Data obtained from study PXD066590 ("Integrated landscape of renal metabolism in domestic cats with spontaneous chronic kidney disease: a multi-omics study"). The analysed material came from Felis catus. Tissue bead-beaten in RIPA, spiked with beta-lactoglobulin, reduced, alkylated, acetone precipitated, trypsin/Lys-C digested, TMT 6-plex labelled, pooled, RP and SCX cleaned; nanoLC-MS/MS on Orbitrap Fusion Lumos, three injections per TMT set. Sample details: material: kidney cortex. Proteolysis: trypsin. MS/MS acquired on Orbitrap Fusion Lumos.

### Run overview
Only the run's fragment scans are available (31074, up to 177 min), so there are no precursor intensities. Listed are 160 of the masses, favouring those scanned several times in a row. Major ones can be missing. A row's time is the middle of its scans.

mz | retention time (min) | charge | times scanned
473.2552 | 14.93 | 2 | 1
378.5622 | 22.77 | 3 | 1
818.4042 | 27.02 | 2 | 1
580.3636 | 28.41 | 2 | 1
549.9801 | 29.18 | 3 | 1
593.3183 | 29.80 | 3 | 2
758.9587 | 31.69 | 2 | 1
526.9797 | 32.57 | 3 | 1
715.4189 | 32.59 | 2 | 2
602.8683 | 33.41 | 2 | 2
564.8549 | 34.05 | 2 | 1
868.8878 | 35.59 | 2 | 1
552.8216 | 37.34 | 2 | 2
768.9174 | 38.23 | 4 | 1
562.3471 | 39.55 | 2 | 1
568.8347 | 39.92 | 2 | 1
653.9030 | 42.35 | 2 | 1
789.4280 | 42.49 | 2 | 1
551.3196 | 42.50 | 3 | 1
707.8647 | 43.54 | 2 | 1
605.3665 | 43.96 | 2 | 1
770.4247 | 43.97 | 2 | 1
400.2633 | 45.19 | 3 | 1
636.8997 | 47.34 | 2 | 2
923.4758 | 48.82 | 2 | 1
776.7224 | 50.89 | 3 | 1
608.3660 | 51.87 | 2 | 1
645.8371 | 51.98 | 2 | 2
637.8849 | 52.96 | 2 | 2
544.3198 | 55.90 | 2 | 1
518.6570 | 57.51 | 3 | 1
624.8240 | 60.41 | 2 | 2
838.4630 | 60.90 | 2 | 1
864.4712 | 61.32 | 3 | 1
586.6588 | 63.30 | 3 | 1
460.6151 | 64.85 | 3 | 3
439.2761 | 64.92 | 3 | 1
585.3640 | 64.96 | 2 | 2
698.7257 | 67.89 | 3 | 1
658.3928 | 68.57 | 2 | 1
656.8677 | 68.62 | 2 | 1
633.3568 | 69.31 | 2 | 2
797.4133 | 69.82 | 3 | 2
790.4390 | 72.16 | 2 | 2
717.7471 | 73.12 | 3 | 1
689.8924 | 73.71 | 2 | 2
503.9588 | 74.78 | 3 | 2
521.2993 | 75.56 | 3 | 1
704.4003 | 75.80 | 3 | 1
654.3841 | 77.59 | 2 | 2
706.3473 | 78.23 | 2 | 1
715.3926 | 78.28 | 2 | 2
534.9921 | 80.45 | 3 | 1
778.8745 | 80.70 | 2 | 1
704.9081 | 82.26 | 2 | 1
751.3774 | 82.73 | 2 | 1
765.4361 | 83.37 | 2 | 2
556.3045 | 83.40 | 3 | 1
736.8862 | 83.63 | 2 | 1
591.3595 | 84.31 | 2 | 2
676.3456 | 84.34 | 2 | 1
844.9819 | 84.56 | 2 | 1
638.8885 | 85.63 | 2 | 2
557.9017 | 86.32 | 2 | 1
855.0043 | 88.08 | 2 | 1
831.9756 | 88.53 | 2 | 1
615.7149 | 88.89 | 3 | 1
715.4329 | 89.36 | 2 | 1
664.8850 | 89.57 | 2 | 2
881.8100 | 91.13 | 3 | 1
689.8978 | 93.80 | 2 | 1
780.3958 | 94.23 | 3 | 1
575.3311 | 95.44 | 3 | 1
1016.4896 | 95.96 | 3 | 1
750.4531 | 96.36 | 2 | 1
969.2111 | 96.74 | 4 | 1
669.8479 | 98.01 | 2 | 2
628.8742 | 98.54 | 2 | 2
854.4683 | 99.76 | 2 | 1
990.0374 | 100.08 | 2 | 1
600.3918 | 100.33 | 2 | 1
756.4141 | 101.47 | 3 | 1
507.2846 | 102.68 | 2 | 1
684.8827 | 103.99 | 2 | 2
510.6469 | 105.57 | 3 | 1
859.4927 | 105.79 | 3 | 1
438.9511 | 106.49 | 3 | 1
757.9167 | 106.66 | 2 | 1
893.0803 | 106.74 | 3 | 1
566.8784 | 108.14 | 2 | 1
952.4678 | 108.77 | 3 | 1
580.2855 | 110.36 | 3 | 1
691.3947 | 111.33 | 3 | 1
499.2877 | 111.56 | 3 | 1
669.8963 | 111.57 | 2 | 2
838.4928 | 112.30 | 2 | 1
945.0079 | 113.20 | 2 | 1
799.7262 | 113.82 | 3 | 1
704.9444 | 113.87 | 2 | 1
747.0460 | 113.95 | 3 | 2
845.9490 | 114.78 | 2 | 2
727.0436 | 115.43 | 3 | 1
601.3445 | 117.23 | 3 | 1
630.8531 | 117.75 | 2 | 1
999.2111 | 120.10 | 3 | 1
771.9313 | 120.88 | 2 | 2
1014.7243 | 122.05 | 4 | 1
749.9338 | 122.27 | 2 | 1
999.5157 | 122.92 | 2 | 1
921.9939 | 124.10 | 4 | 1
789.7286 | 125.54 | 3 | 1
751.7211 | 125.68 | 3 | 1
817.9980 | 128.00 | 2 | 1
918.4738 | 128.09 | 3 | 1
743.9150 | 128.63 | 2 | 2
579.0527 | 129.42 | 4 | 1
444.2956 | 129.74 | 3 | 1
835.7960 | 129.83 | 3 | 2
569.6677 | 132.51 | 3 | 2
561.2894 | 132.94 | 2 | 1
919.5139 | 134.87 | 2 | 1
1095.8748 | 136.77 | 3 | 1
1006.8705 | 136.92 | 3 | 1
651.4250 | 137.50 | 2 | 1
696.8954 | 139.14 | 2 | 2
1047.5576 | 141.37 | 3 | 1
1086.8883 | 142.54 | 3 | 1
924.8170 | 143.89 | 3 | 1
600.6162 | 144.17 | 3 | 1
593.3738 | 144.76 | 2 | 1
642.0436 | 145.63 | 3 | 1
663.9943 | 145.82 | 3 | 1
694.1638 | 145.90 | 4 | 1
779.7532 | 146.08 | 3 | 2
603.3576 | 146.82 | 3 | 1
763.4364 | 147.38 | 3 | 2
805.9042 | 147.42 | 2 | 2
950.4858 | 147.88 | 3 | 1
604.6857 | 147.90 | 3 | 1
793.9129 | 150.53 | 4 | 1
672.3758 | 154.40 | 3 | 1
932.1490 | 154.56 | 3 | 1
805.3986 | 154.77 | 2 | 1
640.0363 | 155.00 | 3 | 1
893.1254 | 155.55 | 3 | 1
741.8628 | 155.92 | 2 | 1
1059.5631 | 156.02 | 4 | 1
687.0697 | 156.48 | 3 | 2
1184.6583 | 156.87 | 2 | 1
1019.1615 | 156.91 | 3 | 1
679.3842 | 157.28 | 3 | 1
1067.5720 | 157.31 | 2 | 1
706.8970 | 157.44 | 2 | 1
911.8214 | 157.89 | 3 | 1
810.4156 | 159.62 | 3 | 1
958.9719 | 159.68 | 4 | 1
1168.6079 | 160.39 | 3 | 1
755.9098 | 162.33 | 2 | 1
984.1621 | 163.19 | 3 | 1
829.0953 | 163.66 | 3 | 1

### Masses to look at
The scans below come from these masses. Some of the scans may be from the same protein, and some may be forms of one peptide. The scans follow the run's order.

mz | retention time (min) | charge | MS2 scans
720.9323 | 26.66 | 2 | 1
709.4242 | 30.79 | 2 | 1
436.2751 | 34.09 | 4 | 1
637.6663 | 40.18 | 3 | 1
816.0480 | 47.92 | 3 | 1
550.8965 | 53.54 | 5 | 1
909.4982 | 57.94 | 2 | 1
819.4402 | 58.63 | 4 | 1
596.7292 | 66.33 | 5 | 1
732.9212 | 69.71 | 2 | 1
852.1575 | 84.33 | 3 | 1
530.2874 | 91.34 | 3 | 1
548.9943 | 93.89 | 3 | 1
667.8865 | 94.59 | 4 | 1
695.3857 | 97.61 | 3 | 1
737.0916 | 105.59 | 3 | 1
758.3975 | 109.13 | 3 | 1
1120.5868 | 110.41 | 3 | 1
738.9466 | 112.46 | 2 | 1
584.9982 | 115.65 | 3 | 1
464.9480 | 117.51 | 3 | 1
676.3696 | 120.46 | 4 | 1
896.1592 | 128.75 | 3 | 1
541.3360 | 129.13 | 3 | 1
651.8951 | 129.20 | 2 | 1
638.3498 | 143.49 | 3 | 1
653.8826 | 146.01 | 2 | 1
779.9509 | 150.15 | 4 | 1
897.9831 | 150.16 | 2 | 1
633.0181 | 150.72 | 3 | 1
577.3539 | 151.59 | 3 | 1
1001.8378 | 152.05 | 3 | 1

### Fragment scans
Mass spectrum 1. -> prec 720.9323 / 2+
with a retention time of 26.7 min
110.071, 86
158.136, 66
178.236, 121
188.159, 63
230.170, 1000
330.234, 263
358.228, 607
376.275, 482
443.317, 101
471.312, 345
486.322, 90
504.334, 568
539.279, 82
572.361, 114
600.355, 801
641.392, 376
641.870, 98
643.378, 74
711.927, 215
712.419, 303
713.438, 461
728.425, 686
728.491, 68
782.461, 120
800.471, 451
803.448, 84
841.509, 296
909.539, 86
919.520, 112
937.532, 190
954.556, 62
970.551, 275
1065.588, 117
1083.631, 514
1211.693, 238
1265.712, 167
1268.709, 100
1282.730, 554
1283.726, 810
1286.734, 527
Peak labels: intact tag (230.17), b3 (600.36), y4 (728.43), b1 (358.23), y2 (504.33), y7 (1083.63), y1 (376.28), b4 (713.44), b5 (800.47), y3 (641.39), b2 (471.31), prec-17^2 (712.42), y5 (841.51), y6 (970.55), a1 (330.23), prec-18^2 (711.93), b6 (937.53), b5-18 (782.46), b7 (1065.59), a3 (572.36), b6-18 (919.52), a2 (443.32), y2-18 (486.32), a6 (909.54), Imm-H (110.07)
Top candidate: [TMT6plex]-QLEISHQK[TMT6plex]
Chance of being right: 0.99
Other candidates: none
Source protein: LDL receptor related protein associated protein 1 (LRPAP1, A0ABI7ZB08)

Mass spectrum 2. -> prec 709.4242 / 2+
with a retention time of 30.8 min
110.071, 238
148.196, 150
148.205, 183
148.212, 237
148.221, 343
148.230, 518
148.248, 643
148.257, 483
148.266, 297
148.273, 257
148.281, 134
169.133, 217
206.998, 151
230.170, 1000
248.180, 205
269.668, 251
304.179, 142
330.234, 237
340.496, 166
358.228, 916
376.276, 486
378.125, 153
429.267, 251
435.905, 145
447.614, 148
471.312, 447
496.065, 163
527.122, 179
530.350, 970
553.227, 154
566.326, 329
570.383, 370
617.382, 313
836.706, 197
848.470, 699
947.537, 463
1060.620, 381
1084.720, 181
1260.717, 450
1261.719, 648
Peak labels: intact tag (230.17), y3 (530.35), b1 (358.23), y7 (848.47), y1 (376.28), y8 (947.54), b2 (471.31), y9 (1060.62), b3 (570.38), y4 (617.38), a1 (330.23)
Top candidate: [TMT6plex]-QIVGSSSPGK[TMT6plex]
Chance of being right: 0.99
Other candidates: none
Source protein: Helicase ATP-binding domain-containing protein (DHX32, A0ABI7WZS1)

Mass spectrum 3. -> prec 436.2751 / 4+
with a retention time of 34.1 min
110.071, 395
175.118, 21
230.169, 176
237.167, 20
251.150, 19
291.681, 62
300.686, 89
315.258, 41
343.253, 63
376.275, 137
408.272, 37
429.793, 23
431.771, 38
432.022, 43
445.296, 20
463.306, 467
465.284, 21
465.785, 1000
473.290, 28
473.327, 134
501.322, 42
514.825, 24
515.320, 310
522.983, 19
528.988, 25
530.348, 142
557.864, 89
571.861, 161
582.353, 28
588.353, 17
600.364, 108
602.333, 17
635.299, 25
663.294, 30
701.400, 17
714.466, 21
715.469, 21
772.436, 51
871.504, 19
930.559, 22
Peak labels: b4^2 (465.79), y2 (463.31), Imm-H (110.07), b5^2 (515.32), intact tag (230.17), b6^2 (571.86), y1 (376.28), y3 (600.36), y3^2 (300.69), y3-18^2 (291.68), prec-18^4 M+1 (432.02), prec-18^4 (431.77), b3^2 (408.27), y3-18 (582.35), b4 (930.56), y2-18 (445.30), internal LH (251.15), internal K[TMT6plex]EDV (701.40), internal K[TMT6plex]ED (602.33)
Top candidate: [TMT6plex]-VK[TMT6plex]EDVLHSK[TMT6plex]
Chance of being right: 0.99
Other candidates: none
Source protein: LDL receptor related protein associated protein 1 (LRPAP1, A0ABI7ZB08)

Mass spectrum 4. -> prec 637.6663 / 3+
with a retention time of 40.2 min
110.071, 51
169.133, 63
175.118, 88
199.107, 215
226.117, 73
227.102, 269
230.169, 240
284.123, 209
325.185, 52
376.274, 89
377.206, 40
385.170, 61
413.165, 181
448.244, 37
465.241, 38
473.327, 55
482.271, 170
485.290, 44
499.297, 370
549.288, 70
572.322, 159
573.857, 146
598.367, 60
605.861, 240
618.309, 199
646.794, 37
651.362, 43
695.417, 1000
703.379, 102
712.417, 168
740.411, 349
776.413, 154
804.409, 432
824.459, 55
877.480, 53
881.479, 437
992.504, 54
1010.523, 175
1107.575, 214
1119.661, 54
Peak labels: y6 (695.42), y8 (881.48), b6 (804.41), y4 (499.30), b6-64 (740.41), internal PE (227.10), intact tag (230.17), internal PE-28 (199.11), y10 (1107.58), internal PEG (284.12), b4-18 (618.31), internal PEGE (413.17), y9 (1010.52), y4-17 (482.27), b4-64 (572.32), a6 (776.41), y1 (175.12), internal PQ (226.12), b3 (549.29), y5 (598.37), y7 (824.46), y9-18 (992.50), internal VPQ (325.19), b3-64 (485.29), b1 (377.21), b2 (448.24)
Top candidate: [TMT6plex]-M[Oxidation]ATSPAPEGEPVPQVR
Chance of being right: 0.99
Other candidates: none
Source protein: Apoptosis inducing factor mitochondria associated 1 (AIFM1, A0ABI7W2A8)

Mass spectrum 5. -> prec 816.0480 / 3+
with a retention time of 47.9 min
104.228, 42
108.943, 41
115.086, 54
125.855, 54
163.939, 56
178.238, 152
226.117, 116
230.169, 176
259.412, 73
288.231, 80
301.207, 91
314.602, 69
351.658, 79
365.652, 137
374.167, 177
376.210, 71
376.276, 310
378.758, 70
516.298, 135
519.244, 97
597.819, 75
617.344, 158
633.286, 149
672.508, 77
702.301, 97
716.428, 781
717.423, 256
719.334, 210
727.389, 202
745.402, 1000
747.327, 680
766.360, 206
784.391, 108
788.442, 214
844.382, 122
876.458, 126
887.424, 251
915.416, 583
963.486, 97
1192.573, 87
Peak labels: y4 (716.43), b4 (747.33), b6 (915.42), y1 (376.28), a6 (887.42), a4 (719.33), y12^2 (766.36), intact tag (230.17), b3 (633.29), y5 (876.46), b5 (844.38), internal PQ (226.12), y6 (963.49), b2 (519.24)
Top candidate: [TMT6plex]-EC[Carbamidomethyl]NNPAPQN[Deamidated]GGNSC[Carbamidomethyl]PGWK[TMT6plex]
Chance of being right: 0.60
Other candidates: [TMT6plex]-EC[Carbamidomethyl]NNPAPQNGGN[Deamidated]SC[Carbamidomethyl]PGWK[TMT6plex], probability 0.25
Source protein: MACPF domain-containing protein (C8A, A0ABI8A625)

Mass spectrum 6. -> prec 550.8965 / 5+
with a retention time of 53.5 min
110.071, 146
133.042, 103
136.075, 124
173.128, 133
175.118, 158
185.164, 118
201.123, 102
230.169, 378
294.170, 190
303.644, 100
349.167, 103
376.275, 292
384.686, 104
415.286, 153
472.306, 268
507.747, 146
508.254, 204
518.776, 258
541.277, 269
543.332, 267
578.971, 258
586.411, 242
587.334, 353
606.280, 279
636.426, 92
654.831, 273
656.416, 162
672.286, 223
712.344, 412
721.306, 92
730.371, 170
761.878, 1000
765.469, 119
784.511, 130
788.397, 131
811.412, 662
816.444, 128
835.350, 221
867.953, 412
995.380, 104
Peak labels: y10^2 (761.88), y11^2 (811.41), y9^2 (712.34), y12^2 (867.95), intact tag (230.17), b4 (587.33), y4 (606.28), y8^2 (654.83), y11^3 (541.28), b3 (472.31), y12^3 (578.97), y10^3 (508.25), b4^2 (294.17), y1 (175.12), b2 (415.29), Imm-H (110.07), internal SL-28 (173.13), b6 (816.44), Imm-Y (136.08), internal SL (201.12), y4^2 (303.64), y5 (721.31)
Top candidate: K[TMT6plex]GGDQTSLLVVDK[TMT6plex]ETDHMYR
Chance of being right: 0.99
Other candidates: none
Source protein: PDZ domain-containing protein (PDZK1, A0ABI7ZKX1)

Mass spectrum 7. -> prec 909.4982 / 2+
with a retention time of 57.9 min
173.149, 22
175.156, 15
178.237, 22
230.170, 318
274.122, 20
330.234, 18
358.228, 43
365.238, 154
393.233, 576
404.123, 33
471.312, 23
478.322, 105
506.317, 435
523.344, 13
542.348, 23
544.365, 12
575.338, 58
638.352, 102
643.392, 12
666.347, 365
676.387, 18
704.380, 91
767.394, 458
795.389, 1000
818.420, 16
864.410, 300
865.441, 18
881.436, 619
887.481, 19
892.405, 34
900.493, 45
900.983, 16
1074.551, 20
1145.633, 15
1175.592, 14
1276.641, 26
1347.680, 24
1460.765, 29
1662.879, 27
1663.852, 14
Peak labels: intact tag (230.17), y10 (900.49), b1 (358.23), y16 (1460.77), y14 (1276.64), y15 (1347.68), b2 (471.31), b3 (542.35), y12 (1074.55), a1 (330.23), prec-17^2 (900.98), b10 (1145.63), y13 (1175.59), b4 (643.39)
Top candidate: [TMT6plex]-QLATTSSLGGPGSGSLR
Chance of being right: 0.90
Other candidates: none
Source protein: IF rod domain-containing protein (KRT19, A0ABI7Z384)

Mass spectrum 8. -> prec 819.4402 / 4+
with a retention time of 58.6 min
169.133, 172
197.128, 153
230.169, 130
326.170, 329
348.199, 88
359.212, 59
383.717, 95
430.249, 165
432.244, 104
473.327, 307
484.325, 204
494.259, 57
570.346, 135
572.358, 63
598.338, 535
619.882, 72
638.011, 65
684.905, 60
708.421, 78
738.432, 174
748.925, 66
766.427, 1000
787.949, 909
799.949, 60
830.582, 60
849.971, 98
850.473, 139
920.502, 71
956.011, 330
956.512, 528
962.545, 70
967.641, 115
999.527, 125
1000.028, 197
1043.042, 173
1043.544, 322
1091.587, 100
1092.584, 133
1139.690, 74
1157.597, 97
Peak labels: b6 (766.43), b4 (598.34), y13^2 M+1 (956.51), y13^2 (956.01), internal PVE (326.17), y15^2 M+1 (1043.54), y2 (473.33), y4^2 (484.33), y14^2 M+1 (1000.03), a6 (738.43), y15^2 (1043.04), internal PV-28 (169.13), b2 (430.25), internal PV (197.13), y11^2 M+1 (850.47), y6^2 (570.35), y16^2 (1092.58), intact tag (230.17), y14^2 (999.53), y4 (967.64), b9 (1091.59), y11^2 (849.97), y6 (1139.69), y7^2 (619.88), b8 (962.55), y9^2 (748.93), y3 (830.58), b1 (359.21), internal PAPVE (494.26)
Top candidate: [TMT6plex]-EAPAPAPVEVSSPDTTEEVGDHK[TMT6plex]PK[TMT6plex]
Chance of being right: 0.99
Other candidates: none
Source protein: PDZ domain-containing protein (PDZK1, A0ABI7ZKX1)

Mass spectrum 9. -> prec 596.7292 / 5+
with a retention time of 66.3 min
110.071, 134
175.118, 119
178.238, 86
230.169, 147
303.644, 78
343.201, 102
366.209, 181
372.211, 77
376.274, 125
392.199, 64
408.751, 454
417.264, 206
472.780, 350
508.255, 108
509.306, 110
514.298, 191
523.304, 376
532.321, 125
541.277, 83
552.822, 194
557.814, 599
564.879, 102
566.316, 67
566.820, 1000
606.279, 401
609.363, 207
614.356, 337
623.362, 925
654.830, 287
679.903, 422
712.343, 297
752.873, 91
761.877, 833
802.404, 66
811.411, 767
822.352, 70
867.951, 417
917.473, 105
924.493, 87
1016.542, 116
Relative to scan 6, this peptide measures about 229.16 Da heavier. Shared peaks include scan 6's y4^2, y8^2, y9^2, y10^2, y10^3, y11^2, y11^3 and y12^2. Moved by the same mass, divided by the ion's charge: that scan's b4^2 to 408.75.
Peak labels: b7^2 (566.82), b8^2 (623.36), y10^2 (761.88), y11^2 (811.41), b7-18^2 (557.81), b4^2 (408.75), b9^2 (679.90), y12^2 (867.95), y4 (606.28), b6^2 (523.30), b5^2 (472.78), b8-18^2 (614.36), y9^2 (712.34), y8^2 (654.83), b6-18^2 (514.30), intact tag (230.17), Imm-H (110.07), y1 (175.12), y10^3 (508.26), y10-18^2 (752.87), y13^2 (924.49), y11^3 (541.28), y4^2 (303.64), y6 (822.35), y11-18^2 (802.40)
Top candidate: [TMT6plex]-K[TMT6plex]GGDQTSLLVVDK[TMT6plex]ETDHMYR
Chance of being right: 0.99
Other candidates: none
Source protein: PDZ domain-containing protein (PDZK1, A0ABI7ZKX1)

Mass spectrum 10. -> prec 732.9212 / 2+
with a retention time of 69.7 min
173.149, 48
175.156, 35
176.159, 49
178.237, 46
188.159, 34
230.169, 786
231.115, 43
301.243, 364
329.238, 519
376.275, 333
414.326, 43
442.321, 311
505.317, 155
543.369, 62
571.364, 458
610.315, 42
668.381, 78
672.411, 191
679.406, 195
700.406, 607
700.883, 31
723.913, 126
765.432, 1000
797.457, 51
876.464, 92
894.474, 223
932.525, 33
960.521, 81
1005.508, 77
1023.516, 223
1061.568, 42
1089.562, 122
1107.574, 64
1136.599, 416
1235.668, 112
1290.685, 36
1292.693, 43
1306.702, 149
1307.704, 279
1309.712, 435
Peak labels: y4 (765.43), intact tag (230.17), b4 (700.41), b1 (329.24), b3 (571.36), y7 (1136.60), a1 (301.24), y1 (376.28), b2 (442.32), y5 (894.47), y6 (1023.52), a4 (672.41), y2 (505.32), prec-18^2 (723.91), b7 (1089.56), y5-18 (876.46), b6 (960.52), y3 (668.38), y6-18 (1005.51), a3 (543.37), b5 (797.46), a2 (414.33), a7 (1061.57), a6 (932.53)
Top candidate: [TMT6plex]-VLEEPYEK[TMT6plex]
Chance of being right: 0.99
Other candidates: none
Source protein: PDZ domain-containing protein (PDZK1, A0ABI7ZKX1)

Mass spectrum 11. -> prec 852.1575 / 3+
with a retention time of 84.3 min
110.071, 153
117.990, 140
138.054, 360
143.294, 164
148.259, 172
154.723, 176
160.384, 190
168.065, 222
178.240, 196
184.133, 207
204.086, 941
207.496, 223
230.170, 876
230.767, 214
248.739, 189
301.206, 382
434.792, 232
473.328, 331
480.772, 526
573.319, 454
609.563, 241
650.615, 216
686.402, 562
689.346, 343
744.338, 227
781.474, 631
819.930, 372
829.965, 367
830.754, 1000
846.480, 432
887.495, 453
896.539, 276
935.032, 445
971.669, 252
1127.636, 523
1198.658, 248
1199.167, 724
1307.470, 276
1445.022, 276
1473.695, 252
Peak labels: intact tag (230.17), y5 (781.47), b5 (686.40), y19^2 (1127.64), b4 (573.32), b15^2 (887.50), y15^2 (935.03), prec-17^3 (846.48), b1 (301.21), y13^2 (829.97), y2 (473.33), b7 (896.54)
Top candidate: [TMT6plex]-AQGSLPLPN[Deamidated]PSRPVEPPNPK[TMT6plex]
Chance of being right: 0.45
Other candidates: [TMT6plex]-AQGSLPLPNPSRPVEPPNPK[TMT6plex] with an M+1 precursor, probability 0.35
Either deamidation, or the instrument picked a heavier isotope.
Source protein: Band 7 domain-containing protein (NPHS2, A0ABI7WGR5)

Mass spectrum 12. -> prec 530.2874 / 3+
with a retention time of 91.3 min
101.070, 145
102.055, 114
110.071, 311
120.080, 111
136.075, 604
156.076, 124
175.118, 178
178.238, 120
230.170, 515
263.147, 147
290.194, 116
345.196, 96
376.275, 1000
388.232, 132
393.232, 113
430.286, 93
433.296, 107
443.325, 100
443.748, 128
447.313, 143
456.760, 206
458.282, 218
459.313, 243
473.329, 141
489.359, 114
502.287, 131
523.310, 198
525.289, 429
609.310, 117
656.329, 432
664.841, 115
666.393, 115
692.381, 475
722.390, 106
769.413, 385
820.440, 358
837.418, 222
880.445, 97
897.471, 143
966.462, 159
Peak labels: Imm-Y (136.08), intact tag (230.17), b4 (692.38), y5 (656.33), y4 (525.29), y6 (769.41), b5 (820.44), Imm-H (110.07), b2 (458.28), y1 (175.12), y4^2 (263.15), Imm-Q (101.07), y7 (897.47), y3 (388.23), y7-17 (880.45), b1 (345.20), a2 (430.29)
Top candidate: [TMT6plex]-DIAYQLMHNVR
Chance of being right: 0.99
Other candidates: none
Source protein: Alkaline phosphatase, tissue-nonspecific isozyme (ALPL, Q29486)

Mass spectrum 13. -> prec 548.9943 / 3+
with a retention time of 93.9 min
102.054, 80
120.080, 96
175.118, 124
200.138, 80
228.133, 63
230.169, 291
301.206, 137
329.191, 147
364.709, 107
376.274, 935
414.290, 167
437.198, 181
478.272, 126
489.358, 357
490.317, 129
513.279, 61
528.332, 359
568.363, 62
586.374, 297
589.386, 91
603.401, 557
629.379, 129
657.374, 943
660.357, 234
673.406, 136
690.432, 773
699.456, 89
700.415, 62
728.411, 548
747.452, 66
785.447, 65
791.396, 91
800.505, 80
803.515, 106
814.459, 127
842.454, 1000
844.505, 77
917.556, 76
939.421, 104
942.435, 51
Peak labels: b6 (842.45), b4 (657.37), y1 (376.27), y4 (690.43), y3 (603.40), b5 (728.41), b3 (528.33), y2 (489.36), y3-17 (586.37), intact tag (230.17), b2 (414.29), b1 (301.21), y4-17 (673.41), a4 (629.38), a6 (814.46), y5 (803.52), internal LN-28 (200.14), Imm-E (102.05), y6 (917.56), internal LN (228.13), a5 (700.42)
Top candidate: [TMT6plex]-ALNEANLSNLK[TMT6plex]
Chance of being right: 0.99
Other candidates: none
Source protein: Proteasome activator complex subunit 1 (PSME1, A0ABI7ZZE2)

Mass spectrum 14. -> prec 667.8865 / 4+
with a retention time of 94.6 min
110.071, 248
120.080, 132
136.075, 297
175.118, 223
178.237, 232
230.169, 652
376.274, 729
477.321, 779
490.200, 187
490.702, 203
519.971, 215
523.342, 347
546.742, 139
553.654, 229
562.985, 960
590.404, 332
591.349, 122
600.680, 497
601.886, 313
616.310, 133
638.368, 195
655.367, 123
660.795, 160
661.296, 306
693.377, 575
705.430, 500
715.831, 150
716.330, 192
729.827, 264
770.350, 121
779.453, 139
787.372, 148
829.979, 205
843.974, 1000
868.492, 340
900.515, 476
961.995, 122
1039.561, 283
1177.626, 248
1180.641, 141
Peak labels: b8^2 (843.97), b8^3 (562.99), y2 (477.32), y1 (376.27), intact tag (230.17), b11^3 (693.38), y4 (705.43), b9^3 (600.68), b9^2 (900.52), y5 (868.49), y3 (590.40), b4^2 (601.89), Imm-Y (136.08), b11^2 (1039.56), b7^3 (519.97), b7^2 (779.45)
Top candidate: [TMT6plex]-K[TMT6plex]EK[TMT6plex]EPEEELYDLTK[TMT6plex] with an M+1 precursor
Chance of being right: 0.99
Other candidates: none
Source protein: PH domain-containing protein (FERMT3, A0ABI8AMF2)

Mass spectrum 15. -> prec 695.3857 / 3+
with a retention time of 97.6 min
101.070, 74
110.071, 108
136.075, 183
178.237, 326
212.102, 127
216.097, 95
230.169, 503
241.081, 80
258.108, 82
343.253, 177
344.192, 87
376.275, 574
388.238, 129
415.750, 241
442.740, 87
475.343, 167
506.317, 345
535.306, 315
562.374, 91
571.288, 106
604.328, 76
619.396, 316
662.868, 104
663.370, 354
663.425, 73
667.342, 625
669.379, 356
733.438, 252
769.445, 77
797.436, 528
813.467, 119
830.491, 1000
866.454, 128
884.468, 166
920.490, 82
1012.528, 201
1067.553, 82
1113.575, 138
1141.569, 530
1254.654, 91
Peak labels: y6 (830.49), y1 (376.28), b7 (1141.57), b4 (797.44), intact tag (230.17), b3 (669.38), b2 (506.32), y4 (619.40), y5 (733.44), y6^2 (415.75), b6 (1012.53), Imm-Y (136.08), b1 (343.25), y2 (475.34), b5 (884.47), a7 (1113.58), b5-18 (866.45), internal PN (212.10), y6-17 (813.47), internal QS (216.10), b8 (1254.65), y3 (562.37), internal QE (258.11), a4 (769.45), Imm-Q (101.07)
Top candidate: [TMT6plex]-LYYQSQELPNGSVK[TMT6plex]
Chance of being right: 0.99
Other candidates: none
Source protein: PDZ domain-containing protein (PDZK1, A0ABI7ZKX1)

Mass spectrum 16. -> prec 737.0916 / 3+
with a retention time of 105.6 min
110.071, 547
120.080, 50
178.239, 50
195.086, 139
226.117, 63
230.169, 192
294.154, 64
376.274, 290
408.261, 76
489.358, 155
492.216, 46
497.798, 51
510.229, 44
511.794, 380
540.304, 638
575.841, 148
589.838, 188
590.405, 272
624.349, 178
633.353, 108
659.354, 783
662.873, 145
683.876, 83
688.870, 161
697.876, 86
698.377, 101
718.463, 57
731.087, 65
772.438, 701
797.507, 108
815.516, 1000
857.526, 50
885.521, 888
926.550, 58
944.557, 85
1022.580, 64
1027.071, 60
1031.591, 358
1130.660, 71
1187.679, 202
Peak labels: y5 (815.52), b7 (885.52), b5 (659.35), b6 (772.44), b9^2 (540.30), Imm-H (110.07), b8^2 (511.79), y7 (1031.59), y1 (376.27), y3 (590.41), y9 (1187.68), intact tag (230.17), b10^2 (589.84), b11-18^2 (624.35), b12-18^2 (688.87), y2 (489.36), y10^2 (662.87), internal HG (195.09), b11^2 (633.35), y5-18 (797.51), b12^2 M+1 (698.38), b12^2 (697.88), y6 (944.56), y5^2 (408.26), y8 (1130.66), prec-18^3 (731.09), internal HGV (294.15), b8 (1022.58), internal PQ (226.12), y6-18 (926.55), y4 (718.46), a7 (857.53)
Top candidate: [TMT6plex]-SLGGDIIHGVSEPQTLK[TMT6plex]
Chance of being right: 0.99
Other candidates: none
Source protein: Intercellular adhesion molecule N-terminal domain-containing protein (ICAM2, A0ABI7ZU06)

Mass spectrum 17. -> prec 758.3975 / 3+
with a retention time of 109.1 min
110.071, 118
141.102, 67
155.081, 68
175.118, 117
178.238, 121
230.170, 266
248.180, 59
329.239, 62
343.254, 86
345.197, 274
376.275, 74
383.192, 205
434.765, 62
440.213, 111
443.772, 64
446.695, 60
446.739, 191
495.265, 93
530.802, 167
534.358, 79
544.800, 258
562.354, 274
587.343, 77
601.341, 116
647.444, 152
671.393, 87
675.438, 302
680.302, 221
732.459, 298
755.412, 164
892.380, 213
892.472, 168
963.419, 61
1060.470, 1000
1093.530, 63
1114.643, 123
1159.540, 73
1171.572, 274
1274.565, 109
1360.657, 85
Peak labels: no assignments
Top candidate: no peptide assigned

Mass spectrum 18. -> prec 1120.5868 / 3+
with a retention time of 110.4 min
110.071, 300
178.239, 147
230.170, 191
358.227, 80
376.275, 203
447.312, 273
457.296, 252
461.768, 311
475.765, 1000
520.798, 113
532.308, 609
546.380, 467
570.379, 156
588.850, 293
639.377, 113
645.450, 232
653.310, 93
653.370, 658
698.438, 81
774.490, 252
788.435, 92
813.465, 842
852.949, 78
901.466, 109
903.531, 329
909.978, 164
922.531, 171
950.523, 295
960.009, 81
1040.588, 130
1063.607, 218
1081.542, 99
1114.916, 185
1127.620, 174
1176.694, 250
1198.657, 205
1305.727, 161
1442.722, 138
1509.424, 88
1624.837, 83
Peak labels: b8^2 (475.77), b7 (813.47), b11^2 (653.37), b9^2 (532.31), y3 (546.38), y6 (903.53), Imm-H (110.07), b8 (950.52), b10^2 (588.85), y2 (447.31), b3 (457.30), y5 (774.49), b10 (1176.69), y4 (645.45), b9 (1063.61), y9 (1198.66), y1 (376.28), intact tag (230.17), prec-17^3 (1114.92), y8 (1127.62), a8 (922.53), b16^2 (909.98), b11 (1305.73), b4 (570.38), y11 (1442.72), y7 (1040.59), y7^2 (520.80), b16-17^2 (901.47), b19^2 (1081.54), b14^2 (788.44), b6 (698.44), b2 (358.23), b15^2 (852.95)
Top candidate: [TMT6plex]-AGVLAGDHLIEVNGENVEDASHEEVVAK[TMT6plex]
Chance of being right: 0.99
Other candidates: none
Source protein: PDZ domain-containing protein (PDZK1, A0ABI7ZKX1)

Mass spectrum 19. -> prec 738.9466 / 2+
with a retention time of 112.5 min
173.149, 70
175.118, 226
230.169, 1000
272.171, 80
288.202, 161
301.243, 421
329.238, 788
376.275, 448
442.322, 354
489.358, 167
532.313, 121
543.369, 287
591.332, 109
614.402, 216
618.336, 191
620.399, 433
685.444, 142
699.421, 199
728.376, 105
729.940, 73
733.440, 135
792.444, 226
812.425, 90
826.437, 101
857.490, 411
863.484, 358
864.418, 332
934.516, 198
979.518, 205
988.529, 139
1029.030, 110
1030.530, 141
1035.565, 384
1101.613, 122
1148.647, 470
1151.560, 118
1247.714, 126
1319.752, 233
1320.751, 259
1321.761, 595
Peak labels: intact tag (230.17), b1 (329.24), y8 (1148.65), y1 (376.28), a1 (301.24), y7 (1035.57), b2 (442.32), b4 (699.42), y2 (489.36), b7 (988.53), b8 (1101.61), prec-18^2 (729.94)
Top candidate: [TMT6plex]-VLQEMASLK[TMT6plex]
Chance of being right: 0.95
Other candidates: none
Source protein: RNA helicase (DHX57, A0ABI7YMY1)

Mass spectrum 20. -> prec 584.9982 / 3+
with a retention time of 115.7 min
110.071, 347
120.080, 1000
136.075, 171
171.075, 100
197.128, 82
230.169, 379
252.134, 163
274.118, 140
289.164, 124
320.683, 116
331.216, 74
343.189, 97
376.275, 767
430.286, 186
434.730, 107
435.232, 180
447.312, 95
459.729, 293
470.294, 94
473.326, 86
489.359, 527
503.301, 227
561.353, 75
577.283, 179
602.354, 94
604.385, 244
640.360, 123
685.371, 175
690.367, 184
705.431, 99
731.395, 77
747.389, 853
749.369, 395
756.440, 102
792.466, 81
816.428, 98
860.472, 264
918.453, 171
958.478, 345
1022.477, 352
Peak labels: b5 (747.39), y1 (376.28), y2 (489.36), intact tag (230.17), b6 (860.47), y3 (604.39), b4 (690.37), b3 (577.28), y4 (705.43), y5 (792.47)
Top candidate: [TMT6plex]-MESLGITSTDIK[TMT6plex]
Chance of being right: 0.99
Other candidates: none
Source protein: MACPF domain-containing protein (C8A, A0ABI8A625)

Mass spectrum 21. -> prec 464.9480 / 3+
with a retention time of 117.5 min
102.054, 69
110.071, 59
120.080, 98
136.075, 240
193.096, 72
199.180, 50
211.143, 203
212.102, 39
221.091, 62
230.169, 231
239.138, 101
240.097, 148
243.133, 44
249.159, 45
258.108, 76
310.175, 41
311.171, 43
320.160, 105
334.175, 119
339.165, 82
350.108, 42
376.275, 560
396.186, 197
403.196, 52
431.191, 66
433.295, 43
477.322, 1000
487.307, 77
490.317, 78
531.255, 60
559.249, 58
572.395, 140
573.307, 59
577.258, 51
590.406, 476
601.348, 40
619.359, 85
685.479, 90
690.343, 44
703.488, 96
Peak labels: y2 (477.32), y1 (376.28), y3 (590.41), Imm-Y (136.08), intact tag (230.17), b4-18 (396.19), b2-18 (240.10), y3-18 (572.40), internal GYL (334.18), internal VGY (320.16), y4 (703.49), y4-18 (685.48), b3-18 (339.17), y6^2 (490.32), b2 (258.11), internal GY-28 (193.10), a1 (102.05), internal GY (221.09), b5-18 (559.25), b5 (577.26), b6 (690.34)
Top candidate: EQVGYLLLTK[TMT6plex]
Chance of being right: 0.99
Other candidates: none
Source protein: Alpha-1-acid glycoprotein (ORM1, A0ABI7WZE4)

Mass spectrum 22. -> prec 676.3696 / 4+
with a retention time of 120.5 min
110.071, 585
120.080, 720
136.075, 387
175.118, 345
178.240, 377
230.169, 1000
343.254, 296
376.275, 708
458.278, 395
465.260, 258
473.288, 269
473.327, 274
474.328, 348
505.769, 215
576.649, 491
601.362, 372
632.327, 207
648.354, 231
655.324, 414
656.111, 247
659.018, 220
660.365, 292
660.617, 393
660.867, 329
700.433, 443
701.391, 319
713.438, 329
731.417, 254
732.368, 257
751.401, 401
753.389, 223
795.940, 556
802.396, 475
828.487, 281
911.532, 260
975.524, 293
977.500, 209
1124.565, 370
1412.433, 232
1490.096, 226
Peak labels: intact tag (230.17), Imm-F (120.08), Imm-H (110.07), b10^2 (795.94), b11^3 (576.65), y6 (700.43), b2 (458.28), prec-64^4 M+1 (660.62), y5 (601.36), y1 (175.12), prec-64^4 M+2 (660.87), b1 (343.25), b7 (975.52), prec-64^4 (660.37), y7 (828.49), y8-64 (911.53), b9^2 (731.42)
Top candidate: [TMT6plex]-IN[Deamidated]GVFVDK[TMT6plex]EEHM[Oxidation]QVVDLVR
Chance of being right: 0.98
Other candidates: none
Source protein: PDZ domain-containing protein (PDZK1, A0ABI7ZKX1)

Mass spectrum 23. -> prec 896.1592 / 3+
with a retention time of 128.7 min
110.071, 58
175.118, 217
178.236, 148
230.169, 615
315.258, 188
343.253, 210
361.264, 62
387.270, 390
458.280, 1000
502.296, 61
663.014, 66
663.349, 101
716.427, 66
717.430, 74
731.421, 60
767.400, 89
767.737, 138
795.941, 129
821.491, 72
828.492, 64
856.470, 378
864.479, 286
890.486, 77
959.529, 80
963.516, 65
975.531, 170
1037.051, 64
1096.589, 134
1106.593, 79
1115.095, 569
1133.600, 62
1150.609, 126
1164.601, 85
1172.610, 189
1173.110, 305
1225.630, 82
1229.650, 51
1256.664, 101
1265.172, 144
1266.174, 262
Against scan 22, this peptide measures about 15.99 Da lighter. Recurring here: that scan's b1, b2, b7, b9^2, b10^2, y1 and y7.
Peak labels: b2 (458.28), intact tag (230.17), y17^2 (1115.10), y3 (387.27), y12^2 (856.47), y18^2 M+1 (1173.11), y1 (175.12), b1 (343.25), y18^2 (1172.61), a1 (315.26), b7 (975.53), y9 (1096.59), b10^2 (795.94), b16^2 (1150.61), y10 (1225.63), y8 (959.53), prec-17^3 (890.49), y14^2 (963.52), y15^2 (1037.05), y7 (828.49), y4 (502.30), b9^2 (731.42), Imm-H (110.07)
Top candidate: [TMT6plex]-IN[Deamidated]GVFVDK[TMT6plex]EEHMQVVDLVR
Chance of being right: 0.99
Other candidates: none
Source protein: PDZ domain-containing protein (PDZK1, A0ABI7ZKX1)

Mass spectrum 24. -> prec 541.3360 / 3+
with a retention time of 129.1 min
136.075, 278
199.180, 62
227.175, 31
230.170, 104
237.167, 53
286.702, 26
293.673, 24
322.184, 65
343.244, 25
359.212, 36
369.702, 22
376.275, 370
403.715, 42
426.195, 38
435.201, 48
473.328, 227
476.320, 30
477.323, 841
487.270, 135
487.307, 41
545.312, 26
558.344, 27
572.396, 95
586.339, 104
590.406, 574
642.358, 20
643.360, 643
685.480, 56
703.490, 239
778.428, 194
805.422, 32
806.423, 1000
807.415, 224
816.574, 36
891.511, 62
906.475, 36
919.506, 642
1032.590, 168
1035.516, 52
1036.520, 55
Compared with scan 21, this peptide measures about 229.16 Da heavier. Recurring here: scan 21's y1, y2, y3 and y4. Moved by the same mass: scan 21's b2 to 487.27, b5 to 806.42, b6 to 919.51.
Peak labels: b5 (806.42), y2 (477.32), b4 (643.36), b6 (919.51), y3 (590.41), y1 (376.28), Imm-Y (136.08), y4 (703.49), a5 (778.43), b7 (1032.59), b2 (487.27), b3 (586.34), intact tag (230.17), y3-18 (572.40), internal LL-28 (199.18), a6 (891.51), y4-18 (685.48), b1 (359.21), y5 (816.57), internal LL (227.18), a3 (558.34), y3-18^2 (286.70), y4-18^2 (343.24)
Top candidate: [TMT6plex]-EQVGYLLLTK[TMT6plex]
Chance of being right: 0.99
Other candidates: none
Source protein: Alpha-1-acid glycoprotein (ORM1, A0ABI7WZE4)

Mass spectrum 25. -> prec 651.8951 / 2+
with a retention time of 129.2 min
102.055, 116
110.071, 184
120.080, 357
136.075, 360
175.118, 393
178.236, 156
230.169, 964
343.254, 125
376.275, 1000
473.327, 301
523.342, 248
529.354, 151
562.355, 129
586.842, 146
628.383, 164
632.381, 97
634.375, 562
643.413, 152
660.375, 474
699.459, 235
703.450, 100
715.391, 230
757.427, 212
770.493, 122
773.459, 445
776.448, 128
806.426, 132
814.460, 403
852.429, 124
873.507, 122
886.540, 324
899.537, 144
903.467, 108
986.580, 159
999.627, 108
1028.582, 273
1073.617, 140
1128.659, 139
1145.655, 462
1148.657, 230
Peak labels: intact tag (230.17), b4 (660.38), b5 (773.46), y1 (175.12), b6 (886.54), y8 (986.58), y5 (643.41), b8 (1128.66), y7 (873.51), Imm-E (102.06), b7 (999.63), a4 (632.38)
Top candidate: [TMT6plex]-SLTEILLER
Chance of being right: 0.99
Other candidates: none
Source protein: Band 7 domain-containing protein (NPHS2, A0ABI7WGR5)

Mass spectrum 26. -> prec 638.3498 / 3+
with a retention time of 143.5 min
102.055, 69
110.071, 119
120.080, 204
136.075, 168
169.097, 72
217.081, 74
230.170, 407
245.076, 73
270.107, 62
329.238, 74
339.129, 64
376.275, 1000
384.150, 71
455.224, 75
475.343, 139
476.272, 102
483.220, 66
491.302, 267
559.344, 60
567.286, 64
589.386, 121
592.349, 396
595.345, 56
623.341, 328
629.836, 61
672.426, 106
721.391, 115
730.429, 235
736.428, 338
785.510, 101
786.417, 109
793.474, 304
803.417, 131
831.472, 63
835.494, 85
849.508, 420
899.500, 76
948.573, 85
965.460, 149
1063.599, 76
Peak labels: y1 (376.28), b5 (849.51), intact tag (230.17), y3 (592.35), b4 (736.43), b3 (623.34), y2 (491.30), Imm-F (120.08), y6 (965.46), y4 (721.39), b4-64 (672.43), b2 (476.27), b5-64 (785.51), b6 (948.57), b7 (1063.60), b1 (329.24), internal TD (217.08), internal DE (245.08), Imm-E (102.06), b3-64 (559.34), a3 (595.35)
Top candidate: [TMT6plex]-VM[Oxidation]FLLVDEETDK[TMT6plex]
Chance of being right: 0.99
Other candidates: none
Source protein: PDZ domain-containing protein (PDZK1, A0ABI7ZKX1)

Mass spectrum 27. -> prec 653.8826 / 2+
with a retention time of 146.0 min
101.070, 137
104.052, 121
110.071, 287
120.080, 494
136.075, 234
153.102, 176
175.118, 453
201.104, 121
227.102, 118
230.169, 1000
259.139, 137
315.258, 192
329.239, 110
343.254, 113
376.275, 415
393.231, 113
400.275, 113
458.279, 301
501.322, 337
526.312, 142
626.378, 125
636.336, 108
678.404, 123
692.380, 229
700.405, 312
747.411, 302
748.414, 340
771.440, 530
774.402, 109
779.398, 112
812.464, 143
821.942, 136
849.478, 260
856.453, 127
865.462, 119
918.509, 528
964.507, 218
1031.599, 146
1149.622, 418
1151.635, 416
Peak labels: intact tag (230.17), b5 (771.44), b6 (918.51), Imm-F (120.08), y1 (175.12), b4 (700.41), b2 (458.28), y7 (849.48), y8 (964.51), a1 (315.26), b7 (1031.60), y2-17 (259.14), b1 (343.25)
Top candidate: [TMT6plex]-IDLEAFITR
Chance of being right: 0.99
Other candidates: none
Source protein: TOG domain-containing protein (GCN1, A0ABI7ZU50)

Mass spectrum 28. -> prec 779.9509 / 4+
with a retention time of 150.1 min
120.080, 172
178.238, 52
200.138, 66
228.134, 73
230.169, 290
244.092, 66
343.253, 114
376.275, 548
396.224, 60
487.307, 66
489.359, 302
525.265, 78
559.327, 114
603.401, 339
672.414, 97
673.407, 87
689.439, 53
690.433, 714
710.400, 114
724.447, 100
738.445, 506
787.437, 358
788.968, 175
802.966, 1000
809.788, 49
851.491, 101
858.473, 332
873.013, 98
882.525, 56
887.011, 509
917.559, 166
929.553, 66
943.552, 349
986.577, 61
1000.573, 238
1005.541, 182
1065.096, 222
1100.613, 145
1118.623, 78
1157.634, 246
Compared with scan 13, the neutral mass is about 1471.81 Da heavier. Shared peaks include that scan's y1, y2, y3, y4 and y6.
Peak labels: b10^2 (802.97), y4 (690.43), y1 (376.28), b12^2 (887.01), b9^2 (738.45), b5 (787.44), b13^2 (943.55), y3 (603.40), b6 (858.47), y2 (489.36), intact tag (230.17), b17^2 (1157.63), b14^2 (1000.57), b15^2 (1065.10), b7 (1005.54), Imm-F (120.08), y6 (917.56), b16^2 (1100.61), b1 (343.25), b3 (559.33), b11^2 (851.49), b4 (672.41), y4-17 (673.41), b8 (1118.62), internal PALNE (525.27), internal LN (228.13), internal NE (244.09), internal K[TMT6plex]E (487.31), internal LN-28 (200.14), internal PALN (396.22)
Top candidate: [TMT6plex]-ISELDAFLK[TMT6plex]EPALNEANLSNLK[TMT6plex]
Chance of being right: 0.99
Other candidates: none
Source protein: Proteasome activator complex subunit 1 (PSME1, A0ABI7ZZE2)

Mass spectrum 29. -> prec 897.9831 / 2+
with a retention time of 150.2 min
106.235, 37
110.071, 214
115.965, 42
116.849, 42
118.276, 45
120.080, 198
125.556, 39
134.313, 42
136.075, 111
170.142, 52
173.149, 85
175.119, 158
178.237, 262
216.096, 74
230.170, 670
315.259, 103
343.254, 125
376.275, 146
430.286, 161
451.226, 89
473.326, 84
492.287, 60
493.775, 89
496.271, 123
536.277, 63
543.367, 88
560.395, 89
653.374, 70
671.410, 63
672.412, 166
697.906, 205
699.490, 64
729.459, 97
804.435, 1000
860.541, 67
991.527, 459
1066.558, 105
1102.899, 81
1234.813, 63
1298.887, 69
Peak labels: y7 (804.44), intact tag (230.17), b7 (991.53), Imm-F (120.08), b4 (672.41), b2 (430.29), y1 (175.12), b1 (343.25), a1 (315.26), y8-18^2 (451.23), b3 (543.37)
Top candidate: [TMT6plex]-LSLEFGDPANSLFR
Chance of being right: 0.90
Other candidates: none
Source protein: Phosphodiesterase 12 (PDE12, A0ABI7ZSS5)

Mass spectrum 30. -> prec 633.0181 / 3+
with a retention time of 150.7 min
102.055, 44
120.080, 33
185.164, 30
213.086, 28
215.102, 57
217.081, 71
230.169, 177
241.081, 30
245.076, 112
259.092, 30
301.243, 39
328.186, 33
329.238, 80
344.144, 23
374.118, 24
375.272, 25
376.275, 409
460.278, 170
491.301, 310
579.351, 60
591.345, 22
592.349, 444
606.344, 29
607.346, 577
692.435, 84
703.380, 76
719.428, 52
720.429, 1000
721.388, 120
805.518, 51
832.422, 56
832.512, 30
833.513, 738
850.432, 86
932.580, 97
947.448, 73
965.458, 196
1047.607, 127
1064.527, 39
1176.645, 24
Relative to scan 26, this peptide measures about 16.00 Da lighter. Shared peaks include that scan's b1, y1, y2, y3, y4 and y6. Shifted by that mass: scan 26's b2 to 460.28, b3 to 607.35, b4 to 720.43, b5 to 833.51, b6 to 932.58.
Peak labels: b4 (720.43), b5 (833.51), b3 (607.35), y3 (592.35), y1 (376.28), y2 (491.30), y6 (965.46), intact tag (230.17), b2 (460.28), b7 (1047.61), y4 (721.39), internal DE (245.08), b6 (932.58), y5 (850.43), a4 (692.44), b1 (329.24), y4-18 (703.38), y6-18 (947.45), internal TD (217.08), a3 (579.35), internal VD (215.10), y5-18 (832.42), a5 (805.52), Imm-E (102.06), a1 (301.24), y7 (1064.53), internal LVD (328.19), Imm-F (120.08), internal EE-18 (241.08), internal EE (259.09), b8 (1176.65), internal DEE (374.12), internal VDE (344.14)
Top candidate: [TMT6plex]-VMFLLVDEETDK[TMT6plex]
Chance of being right: 0.99
Other candidates: none
Source protein: PDZ domain-containing protein (PDZK1, A0ABI7ZKX1)

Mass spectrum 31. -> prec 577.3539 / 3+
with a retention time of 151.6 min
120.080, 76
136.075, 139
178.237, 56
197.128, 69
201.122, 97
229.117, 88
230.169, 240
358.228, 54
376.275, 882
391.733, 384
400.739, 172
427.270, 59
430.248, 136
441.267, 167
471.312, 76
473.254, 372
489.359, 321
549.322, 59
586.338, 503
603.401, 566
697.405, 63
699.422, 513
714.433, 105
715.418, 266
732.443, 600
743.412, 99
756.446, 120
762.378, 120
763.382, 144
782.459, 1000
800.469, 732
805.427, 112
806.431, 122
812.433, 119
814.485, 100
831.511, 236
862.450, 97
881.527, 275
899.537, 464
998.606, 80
Peak labels: b5-18 (782.46), y1 (376.28), b5 (800.47), y4 (732.44), y3 (603.40), b4 (699.42), b3 (586.34), b6 (899.54), b2 (473.25), y2 (489.36), b6-18 (881.53), y4-17 (715.42), intact tag (230.17), y5 (831.51), y4-18 (714.43), y5-17 (814.49), internal TV (201.12), internal DL (229.12), b7 (998.61), b1 (358.23)
Top candidate: [TMT6plex]-QDLLTVVENLK[TMT6plex]
Chance of being right: 0.99
Other candidates: none
Source protein: Serpin domain-containing protein (SERPING1, A0ABI7Y7Z6)

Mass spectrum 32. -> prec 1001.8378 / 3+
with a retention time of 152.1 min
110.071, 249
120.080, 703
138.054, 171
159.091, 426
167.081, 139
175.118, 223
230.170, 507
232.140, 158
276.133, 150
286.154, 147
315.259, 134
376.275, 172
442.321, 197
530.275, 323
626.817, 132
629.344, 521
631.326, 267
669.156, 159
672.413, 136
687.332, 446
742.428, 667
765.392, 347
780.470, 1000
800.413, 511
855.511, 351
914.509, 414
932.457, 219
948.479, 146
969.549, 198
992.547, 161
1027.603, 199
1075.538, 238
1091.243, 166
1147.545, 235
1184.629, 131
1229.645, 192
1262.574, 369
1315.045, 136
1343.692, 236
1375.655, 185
Peak labels: intact tag (230.17), Imm-W (159.09), b6 (914.51), y12 (1262.57), y5 (631.33), b10 (1343.69), y11 (1147.55), y1 (175.12), y8 (932.46), b7 (1027.60), b2 (442.32), b9 (1229.65), y13 (1375.66), y2 (232.14), b4 (672.41), a1 (315.26)
Top candidate: [TMT6plex]-LVTEQNLSDNWVIDSGAVSDWNVGR
Chance of being right: 0.99
Other candidates: none
Source protein: Low molecular weight phosphotyrosine protein phosphatase (A0ABI7VTE2)

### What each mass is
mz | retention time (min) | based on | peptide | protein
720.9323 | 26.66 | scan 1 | [TMT6plex]-QLEISHQK[TMT6plex] | LRPAP1
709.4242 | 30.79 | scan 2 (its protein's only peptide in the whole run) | [TMT6plex]-QIVGSSSPGK[TMT6plex] | DHX32 (rests on one peptide)
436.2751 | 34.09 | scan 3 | [TMT6plex]-VK[TMT6plex]EDVLHSK[TMT6plex] | LRPAP1
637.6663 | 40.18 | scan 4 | [TMT6plex]-M[Oxidation]ATSPAPEGEPVPQVR | AIFM1
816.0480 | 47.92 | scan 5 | [TMT6plex]-EC[Carbamidomethyl]NNPAPQN[Deamidated]GGNSC[Carbamidomethyl]PGWK[TMT6plex] (uncertain) | C8A
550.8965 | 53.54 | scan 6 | K[TMT6plex]GGDQTSLLVVDK[TMT6plex]ETDHMYR | PDZK1
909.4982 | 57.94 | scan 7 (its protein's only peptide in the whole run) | [TMT6plex]-QLATTSSLGGPGSGSLR | KRT19 (rests on one peptide)
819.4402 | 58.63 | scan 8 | [TMT6plex]-EAPAPAPVEVSSPDTTEEVGDHK[TMT6plex]PK[TMT6plex] | PDZK1
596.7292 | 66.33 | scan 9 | [TMT6plex]-K[TMT6plex]GGDQTSLLVVDK[TMT6plex]ETDHMYR | PDZK1
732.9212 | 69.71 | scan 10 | [TMT6plex]-VLEEPYEK[TMT6plex] | PDZK1
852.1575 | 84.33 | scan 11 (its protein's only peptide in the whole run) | [TMT6plex]-AQGSLPLPN[Deamidated]PSRPVEPPNPK[TMT6plex] (uncertain) | NPHS2 (rests on one peptide)
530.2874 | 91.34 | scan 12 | [TMT6plex]-DIAYQLMHNVR | ALPL
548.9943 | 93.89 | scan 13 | [TMT6plex]-ALNEANLSNLK[TMT6plex] | PSME1
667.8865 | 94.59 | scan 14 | [TMT6plex]-K[TMT6plex]EK[TMT6plex]EPEEELYDLTK[TMT6plex] with an M+1 precursor | FERMT3
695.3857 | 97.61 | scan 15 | [TMT6plex]-LYYQSQELPNGSVK[TMT6plex] | PDZK1
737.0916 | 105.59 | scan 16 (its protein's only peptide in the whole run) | [TMT6plex]-SLGGDIIHGVSEPQTLK[TMT6plex] | ICAM2 (rests on one peptide)
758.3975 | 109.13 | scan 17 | not assigned | -
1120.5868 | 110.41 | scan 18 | [TMT6plex]-AGVLAGDHLIEVNGENVEDASHEEVVAK[TMT6plex] | PDZK1
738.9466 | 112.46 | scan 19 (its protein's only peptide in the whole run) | [TMT6plex]-VLQEMASLK[TMT6plex] | DHX57 (rests on one peptide)
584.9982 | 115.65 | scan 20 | [TMT6plex]-MESLGITSTDIK[TMT6plex] | C8A
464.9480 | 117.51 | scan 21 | EQVGYLLLTK[TMT6plex] | ORM1
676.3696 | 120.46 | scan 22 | [TMT6plex]-IN[Deamidated]GVFVDK[TMT6plex]EEHM[Oxidation]QVVDLVR | PDZK1
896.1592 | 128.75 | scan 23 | [TMT6plex]-IN[Deamidated]GVFVDK[TMT6plex]EEHMQVVDLVR | PDZK1
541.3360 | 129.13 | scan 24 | [TMT6plex]-EQVGYLLLTK[TMT6plex] | ORM1
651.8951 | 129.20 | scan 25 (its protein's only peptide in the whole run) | [TMT6plex]-SLTEILLER | NPHS2 (rests on one peptide)
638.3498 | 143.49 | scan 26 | [TMT6plex]-VM[Oxidation]FLLVDEETDK[TMT6plex] | PDZK1
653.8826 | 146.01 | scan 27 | [TMT6plex]-IDLEAFITR | GCN1
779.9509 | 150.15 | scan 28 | [TMT6plex]-ISELDAFLK[TMT6plex]EPALNEANLSNLK[TMT6plex] | PSME1
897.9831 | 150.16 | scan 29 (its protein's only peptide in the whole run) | [TMT6plex]-LSLEFGDPANSLFR | PDE12 (rests on one peptide)
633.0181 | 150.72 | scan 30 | [TMT6plex]-VMFLLVDEETDK[TMT6plex] | PDZK1
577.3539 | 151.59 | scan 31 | [TMT6plex]-QDLLTVVENLK[TMT6plex] | SERPING1
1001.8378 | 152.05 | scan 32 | [TMT6plex]-LVTEQNLSDNWVIDSGAVSDWNVGR | Low molecular weight phosphotyrosine protein phosphatase (A0ABI7VTE2)

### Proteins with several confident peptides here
- Scans 1 and 3: 2 peptides of LDL receptor related protein associated protein 1 (LRPAP1, A0ABI7ZB08). These scans cover residues 367-375 and 453-460 of its 513 residues.
- Scans 5 and 20: 2 peptides of MACPF domain-containing protein (C8A, A0ABI8A625). These scans cover residues 366-377 and 567-584 of its 590 residues.
- Scans 6, 8, 9, 10, 15, 18, 22, 23, 26 and 30: 7 peptides of PDZ domain-containing protein (PDZK1, A0ABI7ZKX1). These scans cover residues 133-151, 247-274, 282-293, 385-404, 412-450 and 504-511 of its 592 residues.
- Scans 11 and 25: 2 peptides of Band 7 domain-containing protein (NPHS2, A0ABI7WGR5). These scans cover residues 225-233 and 352-371 of its 378 residues.
- Scans 13 and 28: 2 peptides of Proteasome activator complex subunit 1 (PSME1, A0ABI7ZZE2). These scans cover residues 37-58 of its 249 residues.